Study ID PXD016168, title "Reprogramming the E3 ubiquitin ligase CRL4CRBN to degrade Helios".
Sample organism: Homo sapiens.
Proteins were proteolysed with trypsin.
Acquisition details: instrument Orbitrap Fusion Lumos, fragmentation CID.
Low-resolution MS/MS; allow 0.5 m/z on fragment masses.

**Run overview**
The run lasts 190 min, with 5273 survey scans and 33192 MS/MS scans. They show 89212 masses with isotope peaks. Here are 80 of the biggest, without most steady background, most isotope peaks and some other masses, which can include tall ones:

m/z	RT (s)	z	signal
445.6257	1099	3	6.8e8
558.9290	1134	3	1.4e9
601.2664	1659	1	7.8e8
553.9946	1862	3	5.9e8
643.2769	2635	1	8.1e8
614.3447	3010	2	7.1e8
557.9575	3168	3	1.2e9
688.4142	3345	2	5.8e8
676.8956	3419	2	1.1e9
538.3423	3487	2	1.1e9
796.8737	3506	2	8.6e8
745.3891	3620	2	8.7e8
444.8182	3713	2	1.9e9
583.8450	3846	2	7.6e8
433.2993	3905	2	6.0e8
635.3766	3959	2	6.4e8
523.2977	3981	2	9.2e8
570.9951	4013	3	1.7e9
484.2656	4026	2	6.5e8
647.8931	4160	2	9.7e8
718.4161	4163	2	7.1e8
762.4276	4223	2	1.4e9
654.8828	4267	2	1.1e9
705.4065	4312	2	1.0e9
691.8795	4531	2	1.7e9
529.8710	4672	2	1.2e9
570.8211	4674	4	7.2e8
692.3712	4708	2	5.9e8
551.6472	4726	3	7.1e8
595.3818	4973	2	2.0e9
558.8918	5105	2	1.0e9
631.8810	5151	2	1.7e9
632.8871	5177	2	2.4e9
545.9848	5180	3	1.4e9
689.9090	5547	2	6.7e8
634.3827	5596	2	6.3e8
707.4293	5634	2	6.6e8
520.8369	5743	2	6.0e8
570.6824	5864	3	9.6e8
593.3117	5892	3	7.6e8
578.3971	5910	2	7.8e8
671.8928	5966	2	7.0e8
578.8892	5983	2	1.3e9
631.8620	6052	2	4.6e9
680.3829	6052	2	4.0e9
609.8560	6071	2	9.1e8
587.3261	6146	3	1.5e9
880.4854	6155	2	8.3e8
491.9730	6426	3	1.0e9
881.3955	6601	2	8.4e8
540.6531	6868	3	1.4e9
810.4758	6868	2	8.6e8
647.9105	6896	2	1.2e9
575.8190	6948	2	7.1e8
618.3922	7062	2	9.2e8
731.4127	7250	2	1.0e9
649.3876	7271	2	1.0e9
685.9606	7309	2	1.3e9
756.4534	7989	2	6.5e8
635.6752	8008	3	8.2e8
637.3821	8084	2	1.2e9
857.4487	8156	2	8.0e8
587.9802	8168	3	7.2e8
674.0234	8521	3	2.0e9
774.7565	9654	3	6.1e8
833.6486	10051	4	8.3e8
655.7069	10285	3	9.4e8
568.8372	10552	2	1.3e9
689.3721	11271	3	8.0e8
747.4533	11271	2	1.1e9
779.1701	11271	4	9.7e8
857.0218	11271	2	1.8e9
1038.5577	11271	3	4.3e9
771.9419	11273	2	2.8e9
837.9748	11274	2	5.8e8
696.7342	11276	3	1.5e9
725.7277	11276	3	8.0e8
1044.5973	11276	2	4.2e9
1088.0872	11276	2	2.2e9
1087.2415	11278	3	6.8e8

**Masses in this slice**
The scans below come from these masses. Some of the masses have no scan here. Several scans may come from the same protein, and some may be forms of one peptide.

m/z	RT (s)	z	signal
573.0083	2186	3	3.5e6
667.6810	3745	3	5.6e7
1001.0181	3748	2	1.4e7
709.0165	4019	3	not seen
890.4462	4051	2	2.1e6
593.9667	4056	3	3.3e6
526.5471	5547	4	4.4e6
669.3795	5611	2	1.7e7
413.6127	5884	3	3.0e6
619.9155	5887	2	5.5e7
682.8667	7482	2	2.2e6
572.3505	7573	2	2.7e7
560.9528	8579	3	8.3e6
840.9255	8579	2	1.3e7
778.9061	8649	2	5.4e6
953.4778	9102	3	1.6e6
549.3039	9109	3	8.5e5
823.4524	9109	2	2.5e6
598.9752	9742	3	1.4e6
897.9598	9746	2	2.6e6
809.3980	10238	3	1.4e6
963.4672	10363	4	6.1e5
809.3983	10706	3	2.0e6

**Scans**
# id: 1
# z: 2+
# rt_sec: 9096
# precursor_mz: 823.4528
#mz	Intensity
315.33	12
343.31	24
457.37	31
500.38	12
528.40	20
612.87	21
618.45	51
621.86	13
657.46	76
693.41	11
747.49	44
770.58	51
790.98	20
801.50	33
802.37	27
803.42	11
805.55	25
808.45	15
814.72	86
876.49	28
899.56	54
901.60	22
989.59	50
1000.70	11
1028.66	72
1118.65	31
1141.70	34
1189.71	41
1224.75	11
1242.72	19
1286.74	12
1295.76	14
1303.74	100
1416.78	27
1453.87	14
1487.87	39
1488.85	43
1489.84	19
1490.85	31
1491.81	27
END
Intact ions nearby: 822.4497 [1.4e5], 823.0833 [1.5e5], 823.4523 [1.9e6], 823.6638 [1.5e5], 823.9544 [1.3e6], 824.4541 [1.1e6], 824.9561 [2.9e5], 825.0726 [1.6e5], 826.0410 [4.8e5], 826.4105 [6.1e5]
Candidate: [TMT6plex]-LNAEIEELTASAR (99%)
Assigned peaks:
- y12, 1303.74
- precursor-18^2, 814.72
- b4, 657.46
- b7, 1028.66
- b6, 899.56
- b5, 770.58
- y6, 618.45
- y9, 989.59
- y7, 747.49
- y11, 1189.71
- b8, 1141.70
- b2, 457.37
- y10, 1118.65
- y8, 876.49
- b1, 343.31
- b3, 528.40
- b9, 1242.72
- b10-18, 1295.76
- b12-18, 1453.87
- a3, 500.38
- y12-17, 1286.74
- a1, 315.33
- b9-18, 1224.75

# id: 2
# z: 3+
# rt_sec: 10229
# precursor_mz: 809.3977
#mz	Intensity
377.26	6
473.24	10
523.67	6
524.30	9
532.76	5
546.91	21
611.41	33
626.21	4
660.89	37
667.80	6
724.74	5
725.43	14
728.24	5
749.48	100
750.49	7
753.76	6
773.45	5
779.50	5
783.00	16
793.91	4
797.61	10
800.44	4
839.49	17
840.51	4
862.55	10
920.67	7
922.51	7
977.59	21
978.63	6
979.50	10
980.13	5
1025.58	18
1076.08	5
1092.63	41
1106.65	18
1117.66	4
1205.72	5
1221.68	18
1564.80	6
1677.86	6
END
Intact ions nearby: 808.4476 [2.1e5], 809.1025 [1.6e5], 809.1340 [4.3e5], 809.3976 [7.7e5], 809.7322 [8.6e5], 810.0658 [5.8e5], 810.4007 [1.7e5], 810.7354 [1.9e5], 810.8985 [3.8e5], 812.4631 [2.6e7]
Candidate: [TMT6plex]-VMEM[Oxidation]ADGIEVEDLPQFTTR (55%); or [TMT6plex]-VM[Oxidation]EMADGIEVEDLPQFTTR (45%)
Assigned peaks for the first candidate:
- y6, 749.48
- b8, 1092.63
- b10^2, 660.89
- b9^2, 611.41
- y8, 977.59
- b8^2, 546.91
- b16^2, 1025.58
- b9, 1221.68
- y9, 1106.65
- b13^2, 839.49
- b12^2, 783.00
- b11^2, 725.43
- y7, 862.55
- b7, 979.50
- y4, 524.30
- y6 M+1, 750.49
- b6, 922.51
- b12, 1564.80
- y3, 377.26
- b13, 1677.86
- y11^2, 667.80
- y8 M+1, 978.63
- y12^2, 724.74
- a5, 779.50
- y10, 1205.72
- b17^2, 1076.08
- b18-18^2, 1117.66

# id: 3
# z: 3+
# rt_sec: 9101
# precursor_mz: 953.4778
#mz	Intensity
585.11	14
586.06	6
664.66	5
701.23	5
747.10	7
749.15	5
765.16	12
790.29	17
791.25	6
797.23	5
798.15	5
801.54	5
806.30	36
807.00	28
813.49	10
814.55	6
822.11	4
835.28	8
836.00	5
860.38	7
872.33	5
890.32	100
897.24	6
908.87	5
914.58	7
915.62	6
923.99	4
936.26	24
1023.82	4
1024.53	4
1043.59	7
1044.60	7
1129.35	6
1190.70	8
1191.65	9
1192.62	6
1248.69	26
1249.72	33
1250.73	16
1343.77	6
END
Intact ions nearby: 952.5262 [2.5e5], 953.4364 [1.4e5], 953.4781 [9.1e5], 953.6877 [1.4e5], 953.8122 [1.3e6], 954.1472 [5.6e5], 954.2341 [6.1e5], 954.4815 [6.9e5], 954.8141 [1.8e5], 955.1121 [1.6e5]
Candidate: [TMT6plex]-SGNTLVSSSADPEGHFETPIWIER (90%)
Assigned peaks:
- y13^2, 806.30
- b11, 1248.69
- y6, 813.49
- b15^2, 835.28
- y9, 1190.70
- y8, 1043.59
- y7, 914.58
- y6 M+1, 814.55
- b6, 801.54

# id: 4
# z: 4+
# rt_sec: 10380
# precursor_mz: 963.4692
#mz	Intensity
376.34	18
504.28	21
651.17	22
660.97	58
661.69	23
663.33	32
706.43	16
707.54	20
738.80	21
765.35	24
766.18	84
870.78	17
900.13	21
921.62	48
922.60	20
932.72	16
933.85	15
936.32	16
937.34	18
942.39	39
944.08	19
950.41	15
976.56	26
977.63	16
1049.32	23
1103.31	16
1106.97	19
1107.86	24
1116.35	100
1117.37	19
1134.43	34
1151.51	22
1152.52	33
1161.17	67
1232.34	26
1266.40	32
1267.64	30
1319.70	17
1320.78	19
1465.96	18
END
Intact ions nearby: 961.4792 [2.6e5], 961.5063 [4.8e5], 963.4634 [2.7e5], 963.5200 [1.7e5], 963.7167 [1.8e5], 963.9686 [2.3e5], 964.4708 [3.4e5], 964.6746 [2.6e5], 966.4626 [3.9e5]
Candidate: [TMT6plex]-C[Carbamidomethyl]NPSNSSPSSAAC[Carbamidomethyl]APSC[Carbamidomethyl]AGDLPLPSNTPTFSIK[TMT6plex] (90%)
Assigned peaks:
- y19^2, 1116.35
- y12^2, 766.18
- b21^2, 1161.17
- y10^2, 660.97
- y6, 921.62
- b23^2, 1266.40
- b7, 976.56
- y20^2, 1151.51
- b2, 504.28
- y6 M+1, 922.60
- y16^2, 944.08
- y10, 1320.78
- b27^2, 1465.96
- y1, 376.34
- y4-17, 706.43
- b7 M+1, 977.63

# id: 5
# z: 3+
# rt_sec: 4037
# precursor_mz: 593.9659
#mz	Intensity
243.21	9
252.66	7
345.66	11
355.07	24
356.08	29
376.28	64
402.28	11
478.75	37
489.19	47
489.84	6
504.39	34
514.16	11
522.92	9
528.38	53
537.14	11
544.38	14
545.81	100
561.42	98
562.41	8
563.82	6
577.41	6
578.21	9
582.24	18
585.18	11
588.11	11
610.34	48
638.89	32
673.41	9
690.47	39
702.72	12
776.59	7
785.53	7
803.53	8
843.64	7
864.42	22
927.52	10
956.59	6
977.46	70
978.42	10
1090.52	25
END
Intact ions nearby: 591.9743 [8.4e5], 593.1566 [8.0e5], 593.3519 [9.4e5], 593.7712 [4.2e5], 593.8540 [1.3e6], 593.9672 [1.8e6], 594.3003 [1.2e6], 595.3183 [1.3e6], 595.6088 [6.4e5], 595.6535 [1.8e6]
Candidate: [TMT6plex]-DEDC[Carbamidomethyl]DLLEGQK[TMT6plex] (99%)
Assigned peaks:
- b7^2, 545.81
- y3, 561.42
- b6, 977.46
- y1, 376.28
- b8^2, 610.34
- b6^2, 489.19
- y4, 690.47
- y2, 504.39
- b9^2, 638.89
- b7, 1090.52
- b5, 864.42
- y3-17, 544.38
- b10^2, 702.72
- y4^2, 345.66
- y5^2, 402.28
- b6 M+1, 978.42
- y4-17, 673.41
- y3 M+1, 562.41
- y5, 803.53
- y5-18, 785.53
- y2^2, 252.66

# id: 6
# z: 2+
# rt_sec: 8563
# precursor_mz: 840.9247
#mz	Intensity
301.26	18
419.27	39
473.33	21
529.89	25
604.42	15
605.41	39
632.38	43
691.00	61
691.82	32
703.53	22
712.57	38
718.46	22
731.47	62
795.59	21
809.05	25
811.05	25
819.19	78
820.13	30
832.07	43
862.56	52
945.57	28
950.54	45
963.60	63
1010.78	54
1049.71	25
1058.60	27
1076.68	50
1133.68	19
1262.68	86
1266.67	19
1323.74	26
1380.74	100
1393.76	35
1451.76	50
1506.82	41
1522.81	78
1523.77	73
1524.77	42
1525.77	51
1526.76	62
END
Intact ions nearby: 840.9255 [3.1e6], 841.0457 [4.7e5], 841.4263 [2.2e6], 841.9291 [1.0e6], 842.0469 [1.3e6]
Candidate: [TMT6plex]-AGGGC[Carbamidomethyl]VMTIGEMLR (99%)
Assigned peaks:
- y13, 1380.74
- b11, 1262.68
- b8, 963.60
- b6, 731.47
- y13^2, 691.00
- b7, 862.56
- b9, 1076.68
- y8, 950.54
- b5, 632.38
- precursor-18^2, 832.07
- b13, 1506.82
- y3, 419.27
- y5, 605.41
- b12, 1393.76
- b8-18, 945.57
- b9-18, 1058.60
- y12, 1323.74
- y9, 1049.71
- y6, 718.46
- a6, 703.53
- y11, 1266.67
- b10, 1133.68
- b1, 301.26
- a5, 604.42

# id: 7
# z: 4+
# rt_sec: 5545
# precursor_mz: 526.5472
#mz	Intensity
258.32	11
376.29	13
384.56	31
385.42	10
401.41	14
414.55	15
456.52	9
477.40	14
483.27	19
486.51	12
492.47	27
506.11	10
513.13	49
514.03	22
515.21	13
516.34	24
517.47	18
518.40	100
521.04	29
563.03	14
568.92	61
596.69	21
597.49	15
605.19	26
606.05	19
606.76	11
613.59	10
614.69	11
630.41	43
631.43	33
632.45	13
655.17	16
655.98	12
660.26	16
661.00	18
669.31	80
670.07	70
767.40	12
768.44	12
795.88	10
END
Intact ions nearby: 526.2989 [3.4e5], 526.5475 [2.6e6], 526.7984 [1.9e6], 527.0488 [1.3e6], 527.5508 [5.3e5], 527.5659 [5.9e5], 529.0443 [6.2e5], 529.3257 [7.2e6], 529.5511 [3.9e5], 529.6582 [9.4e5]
Candidate: [TMT6plex]-REPWLLPSQHNDIIR (99%)
Assigned peaks:
- b9^2, 669.31
- b6^2, 513.13
- y5, 630.41
- y6^2, 384.56
- b8^2, 605.19
- y4, 516.34
- y3, 401.41
- y6, 767.40
- b2^2, 258.32
- b5^2, 456.52

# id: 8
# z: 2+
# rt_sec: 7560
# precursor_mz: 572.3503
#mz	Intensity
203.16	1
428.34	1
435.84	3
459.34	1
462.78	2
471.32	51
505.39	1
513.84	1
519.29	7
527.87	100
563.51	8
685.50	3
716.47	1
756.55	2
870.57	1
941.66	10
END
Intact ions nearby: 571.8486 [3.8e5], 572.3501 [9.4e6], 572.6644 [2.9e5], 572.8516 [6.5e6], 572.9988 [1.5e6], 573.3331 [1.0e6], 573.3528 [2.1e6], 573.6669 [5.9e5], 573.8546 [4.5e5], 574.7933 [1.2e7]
Candidate: [TMT6plex]-VVTGVANALA (90%)
Assigned peaks:
- b8, 941.66
- precursor-18^2, 563.51
- b5, 685.50
- b6, 756.55
- b2, 428.34
- y2, 203.16
- b7, 870.57

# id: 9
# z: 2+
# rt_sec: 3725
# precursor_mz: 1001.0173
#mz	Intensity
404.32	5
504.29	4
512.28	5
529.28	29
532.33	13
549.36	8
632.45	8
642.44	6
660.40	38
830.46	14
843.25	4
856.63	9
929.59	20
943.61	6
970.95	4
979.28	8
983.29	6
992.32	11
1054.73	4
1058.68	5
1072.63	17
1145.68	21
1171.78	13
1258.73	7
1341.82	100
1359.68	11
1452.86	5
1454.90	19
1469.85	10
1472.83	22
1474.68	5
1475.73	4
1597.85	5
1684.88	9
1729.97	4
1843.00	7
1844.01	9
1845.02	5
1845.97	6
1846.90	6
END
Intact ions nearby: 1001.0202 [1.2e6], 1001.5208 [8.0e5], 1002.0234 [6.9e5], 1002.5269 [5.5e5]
Candidate: [TMT6plex]-SSQQPVSEVSTIPC[Carbamidomethyl]PR (99%)
Assigned peaks:
- y12, 1341.82
- b4, 660.40
- y4, 529.28
- b12, 1472.83
- y10, 1145.68
- y8, 929.59
- b12-18, 1454.90
- b8, 1072.63
- y7, 830.46
- b3, 532.33
- b9, 1171.78
- b11, 1359.68
- precursor-18^2, 992.32
- y13, 1469.85
- b6, 856.63
- y15, 1684.88
- a4, 632.45
- b10, 1258.73
- b7, 943.61
- y9, 1058.68
- y13-17, 1452.86
- y4-17, 512.28
- b2, 404.32
- y14, 1597.85
- b8-18, 1054.73
- b14, 1729.97
- a3, 504.29
- y15^2, 843.25

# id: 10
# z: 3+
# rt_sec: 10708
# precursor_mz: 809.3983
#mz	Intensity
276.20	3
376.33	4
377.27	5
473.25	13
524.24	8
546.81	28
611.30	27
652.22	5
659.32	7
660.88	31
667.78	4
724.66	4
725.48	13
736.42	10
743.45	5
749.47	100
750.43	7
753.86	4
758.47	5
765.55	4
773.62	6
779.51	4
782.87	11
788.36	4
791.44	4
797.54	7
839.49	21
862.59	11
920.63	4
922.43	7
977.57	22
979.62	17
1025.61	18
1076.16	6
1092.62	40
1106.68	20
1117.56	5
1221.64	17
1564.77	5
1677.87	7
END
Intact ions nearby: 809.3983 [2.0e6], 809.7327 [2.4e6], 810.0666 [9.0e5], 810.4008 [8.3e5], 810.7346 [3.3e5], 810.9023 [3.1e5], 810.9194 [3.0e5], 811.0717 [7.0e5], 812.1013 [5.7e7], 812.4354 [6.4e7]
Candidate: [TMT6plex]-VM[Oxidation]EMADGIEVEDLPQFTTR (55%); or [TMT6plex]-VMEM[Oxidation]ADGIEVEDLPQFTTR (40%)
Assigned peaks for the first candidate:
- y6, 749.47
- b8, 1092.62
- b10^2, 660.88
- b8^2, 546.81
- b9^2, 611.30
- y8, 977.57
- b13^2, 839.49
- y9, 1106.68
- b16^2, 1025.61
- b7, 979.62
- b9, 1221.64
- b11^2, 725.48
- b12^2, 782.87
- y7, 862.59
- b4, 736.42
- y4, 524.24
- b13, 1677.87
- y6 M+1, 750.43
- b6, 922.43
- b17^2, 1076.16
- b12, 1564.77
- b18-18^2, 1117.56
- y3, 377.27
- y11^2, 667.78
- a5, 779.51
- y12^2, 724.66
- y2, 276.20

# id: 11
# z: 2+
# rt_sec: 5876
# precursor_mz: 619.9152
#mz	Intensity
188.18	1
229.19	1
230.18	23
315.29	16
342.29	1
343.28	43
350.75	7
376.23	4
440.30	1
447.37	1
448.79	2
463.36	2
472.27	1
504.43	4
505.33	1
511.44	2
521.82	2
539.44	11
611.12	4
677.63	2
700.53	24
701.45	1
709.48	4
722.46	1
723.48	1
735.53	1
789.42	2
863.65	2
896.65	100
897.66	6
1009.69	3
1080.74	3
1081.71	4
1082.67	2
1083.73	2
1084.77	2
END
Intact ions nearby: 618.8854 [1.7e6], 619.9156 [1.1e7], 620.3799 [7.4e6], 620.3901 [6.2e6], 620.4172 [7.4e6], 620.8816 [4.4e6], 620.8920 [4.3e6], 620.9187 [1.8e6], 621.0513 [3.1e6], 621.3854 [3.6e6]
Candidate: [TMT6plex]-IPVPVQK[TMT6plex] (98%)
Assigned peaks:
- y6, 896.65
- b1, 343.28
- y4, 700.53
- a1, 315.29
- b3, 539.44
- y4^2, 350.75
- y6 M+1, 897.66
- y2, 504.43
- precursor-18^2, 611.12
- y1, 376.23
- b6, 863.65
- a3, 511.44
- b5, 735.53
- y4 M+1, 701.45
- y2 M+1, 505.33

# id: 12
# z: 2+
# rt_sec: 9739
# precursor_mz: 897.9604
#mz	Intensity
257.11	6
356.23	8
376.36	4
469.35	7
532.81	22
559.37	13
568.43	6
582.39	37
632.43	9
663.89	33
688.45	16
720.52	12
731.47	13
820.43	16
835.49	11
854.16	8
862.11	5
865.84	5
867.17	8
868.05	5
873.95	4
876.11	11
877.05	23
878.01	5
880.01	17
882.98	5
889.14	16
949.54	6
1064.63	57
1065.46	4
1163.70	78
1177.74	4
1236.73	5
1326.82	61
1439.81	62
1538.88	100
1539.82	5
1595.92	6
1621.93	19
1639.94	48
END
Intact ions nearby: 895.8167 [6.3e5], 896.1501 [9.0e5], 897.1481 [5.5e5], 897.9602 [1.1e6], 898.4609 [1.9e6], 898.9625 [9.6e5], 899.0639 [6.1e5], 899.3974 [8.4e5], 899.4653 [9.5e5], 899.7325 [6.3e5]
Candidate: [TMT6plex]-SLEEFNDVYLVTH (99%)
Assigned peaks:
- b11, 1538.88
- b8, 1163.70
- b10, 1439.81
- b9, 1326.82
- b7, 1064.63
- b12, 1639.94
- b12-18, 1621.93
- b4, 688.45
- precursor-18^2, 889.14
- y6, 731.47
- b3, 559.37
- b5, 835.49
- y5, 632.43
- y3, 356.23
- y4, 469.35
- b6, 949.54
- y2, 257.11
- b11 M+1, 1539.82
- y10, 1236.73
- b7 M+1, 1065.46

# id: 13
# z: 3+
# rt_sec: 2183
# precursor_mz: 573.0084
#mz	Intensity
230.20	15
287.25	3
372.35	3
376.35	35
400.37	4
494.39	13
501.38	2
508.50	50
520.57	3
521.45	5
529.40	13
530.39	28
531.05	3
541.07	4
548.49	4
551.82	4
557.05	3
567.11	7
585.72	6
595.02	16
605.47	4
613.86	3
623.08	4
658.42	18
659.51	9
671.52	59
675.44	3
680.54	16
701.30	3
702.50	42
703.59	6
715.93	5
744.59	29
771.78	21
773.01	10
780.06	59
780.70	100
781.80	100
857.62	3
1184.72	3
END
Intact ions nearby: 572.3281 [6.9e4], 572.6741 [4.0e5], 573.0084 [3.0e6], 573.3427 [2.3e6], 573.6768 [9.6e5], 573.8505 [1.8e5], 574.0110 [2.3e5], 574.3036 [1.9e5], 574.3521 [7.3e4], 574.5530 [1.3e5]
Candidate: [TMT6plex]-GLEEK[TMT6plex]PGGDK[TMT6plex] (99%)
Assigned peaks:
- b9^2, 671.52
- b5^2, 508.50
- y5, 702.50
- y1, 376.35
- y6^2 or y3-18, 530.39
- b4, 658.42
- y7^2, 595.02
- b3, 529.40
- precursor-18^3, 567.11
- y5 M+1, 703.59
- y6-18^2, 521.45
- y9^2, 715.93
- y4, 605.47
- b2, 400.37
- y3, 548.49
- b6^2, 557.05
- b8^2, 613.86
- a2, 372.35
- b1, 287.25
- a3, 501.38

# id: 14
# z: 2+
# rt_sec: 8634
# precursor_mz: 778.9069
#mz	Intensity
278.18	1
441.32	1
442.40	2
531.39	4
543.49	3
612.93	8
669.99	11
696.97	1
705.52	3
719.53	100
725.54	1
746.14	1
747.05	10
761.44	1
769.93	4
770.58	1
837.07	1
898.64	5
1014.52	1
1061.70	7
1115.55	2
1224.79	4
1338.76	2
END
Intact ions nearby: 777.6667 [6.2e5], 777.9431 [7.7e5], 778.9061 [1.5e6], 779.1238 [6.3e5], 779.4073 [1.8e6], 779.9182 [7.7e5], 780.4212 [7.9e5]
Candidate: [TMT6plex]-IVTPEEYYNVT (90%)
Assigned peaks:
- b9^2, 669.99
- b7, 1061.70
- b6, 898.64
- b8, 1224.79
- precursor-18^2, 769.93
- b3, 543.49
- b9, 1338.76
- b2, 442.40

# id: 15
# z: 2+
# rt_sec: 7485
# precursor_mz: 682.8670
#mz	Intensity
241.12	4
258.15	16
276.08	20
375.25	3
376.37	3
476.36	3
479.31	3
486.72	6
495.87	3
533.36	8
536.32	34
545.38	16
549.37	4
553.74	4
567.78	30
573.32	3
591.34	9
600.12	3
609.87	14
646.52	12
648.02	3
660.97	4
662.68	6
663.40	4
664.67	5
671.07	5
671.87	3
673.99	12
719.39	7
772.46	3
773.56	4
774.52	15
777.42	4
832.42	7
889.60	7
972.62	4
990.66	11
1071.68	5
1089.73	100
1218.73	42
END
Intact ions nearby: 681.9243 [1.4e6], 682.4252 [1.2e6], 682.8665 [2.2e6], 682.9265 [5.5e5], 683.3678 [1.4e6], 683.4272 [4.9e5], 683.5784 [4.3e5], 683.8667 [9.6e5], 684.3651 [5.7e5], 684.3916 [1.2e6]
Candidate: [TMT6plex]-GFVLQDTVEQ (99%)
Assigned peaks:
- b8, 1089.73
- b9, 1218.73
- y2, 276.08
- y2-18, 258.15
- b5, 774.52
- b4, 646.52
- precursor-18^2, 673.99
- b7, 990.66
- y5, 591.34
- b3, 533.36
- y7, 832.42
- y6, 719.39
- b6, 889.60
- b8-18, 1071.68
- b7-18, 972.62
- y4, 476.36
- y3, 375.25
- y5-18, 573.32

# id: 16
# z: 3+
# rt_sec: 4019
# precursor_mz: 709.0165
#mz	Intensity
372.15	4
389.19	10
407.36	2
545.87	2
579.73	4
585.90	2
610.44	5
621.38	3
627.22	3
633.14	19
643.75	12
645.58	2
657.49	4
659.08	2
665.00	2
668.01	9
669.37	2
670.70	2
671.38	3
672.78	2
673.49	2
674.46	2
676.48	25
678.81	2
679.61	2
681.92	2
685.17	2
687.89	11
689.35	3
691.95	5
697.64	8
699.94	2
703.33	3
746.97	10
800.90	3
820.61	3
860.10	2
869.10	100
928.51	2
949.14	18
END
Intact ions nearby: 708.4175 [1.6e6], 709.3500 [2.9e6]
Candidate: NNC[Carbamidomethyl]PFSADENYRPLAK[TMT6plex] (99%)
Assigned peaks:
- y13^2, 869.10
- b5 or y14^3, 633.14
- y14^2, 949.14
- b3, 389.19
- y11^2, 746.97
- y9^2, 668.01
- y8^2, 610.44
- y4, 657.49
- b3-17, 372.15
- y12^2, 820.61

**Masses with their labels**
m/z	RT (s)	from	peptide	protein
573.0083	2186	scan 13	[TMT6plex]-GLEEK[TMT6plex]PGGDK[TMT6plex]	DTL
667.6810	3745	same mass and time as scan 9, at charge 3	[TMT6plex]-SSQQPVSEVSTIPC[Carbamidomethyl]PR	PCM1
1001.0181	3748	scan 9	[TMT6plex]-SSQQPVSEVSTIPC[Carbamidomethyl]PR	PCM1
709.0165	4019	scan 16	NNC[Carbamidomethyl]PFSADENYRPLAK[TMT6plex]	PCM1
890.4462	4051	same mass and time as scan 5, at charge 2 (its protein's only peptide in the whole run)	[TMT6plex]-DEDC[Carbamidomethyl]DLLEGQK[TMT6plex]	ODR4 (rests on one peptide)
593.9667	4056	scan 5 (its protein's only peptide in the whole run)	[TMT6plex]-DEDC[Carbamidomethyl]DLLEGQK[TMT6plex]	ODR4 (rests on one peptide)
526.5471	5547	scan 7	[TMT6plex]-REPWLLPSQHNDIIR	GANAB
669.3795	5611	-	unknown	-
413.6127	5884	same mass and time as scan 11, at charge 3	[TMT6plex]-IPVPVQK[TMT6plex]	PRPF38B
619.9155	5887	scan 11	[TMT6plex]-IPVPVQK[TMT6plex]	PRPF38B
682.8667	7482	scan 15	[TMT6plex]-GFVLQDTVEQ	MARS1
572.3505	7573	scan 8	[TMT6plex]-VVTGVANALA	Hemoglobin fetal subunit beta (P02081) of Bos taurus (or a close relative), a contaminant
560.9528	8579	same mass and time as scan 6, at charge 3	[TMT6plex]-AGGGC[Carbamidomethyl]VMTIGEMLR	PRPF38B
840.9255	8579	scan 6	[TMT6plex]-AGGGC[Carbamidomethyl]VMTIGEMLR	PRPF38B
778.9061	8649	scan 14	[TMT6plex]-IVTPEEYYNVT	CREG1
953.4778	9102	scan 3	[TMT6plex]-SGNTLVSSSADPEGHFETPIWIER	GANAB
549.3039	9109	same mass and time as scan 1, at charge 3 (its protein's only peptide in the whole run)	[TMT6plex]-LNAEIEELTASAR	PRELID3B (rests on one peptide)
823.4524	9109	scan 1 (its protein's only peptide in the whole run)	[TMT6plex]-LNAEIEELTASAR	PRELID3B (rests on one peptide)
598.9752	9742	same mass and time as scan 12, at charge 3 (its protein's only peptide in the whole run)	[TMT6plex]-SLEEFNDVYLVTH	MAPK14 (rests on one peptide)
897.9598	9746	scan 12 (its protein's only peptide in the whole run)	[TMT6plex]-SLEEFNDVYLVTH	MAPK14 (rests on one peptide)
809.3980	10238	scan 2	[TMT6plex]-VMEM[Oxidation]ADGIEVEDLPQFTTR (site uncertain)	CDKN2AIPNL
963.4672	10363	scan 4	[TMT6plex]-C[Carbamidomethyl]NPSNSSPSSAAC[Carbamidomethyl]APSC[Carbamidomethyl]AGDLPLPSNTPTFSIK[TMT6plex]	DTL
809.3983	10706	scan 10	[TMT6plex]-VM[Oxidation]EMADGIEVEDLPQFTTR (site uncertain)	CDKN2AIPNL

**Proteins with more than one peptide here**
- Scans 3 and 7: 2 peptides of Neutral alpha-glucosidase AB (GANAB, Q14697). These scans cover residues 684-698 and 868-891 of its 944 residues.
- Scans 4 and 13: 2 peptides of Denticleless protein homolog (DTL, Q9NZJ0). These scans cover residues 393-402 and 438-470 of its 730 residues.
- Scans 6 and 11: 2 peptides of Pre-mRNA-splicing factor 38B (PRPF38B, Q5VTL8). These scans cover residues 192-205 and 221-227 of its 546 residues.
- Scans 9 and 16: 2 peptides of Pericentriolar material 1 protein (PCM1, Q15154). These scans cover residues 955-970 and 1572-1587 of its 2024 residues.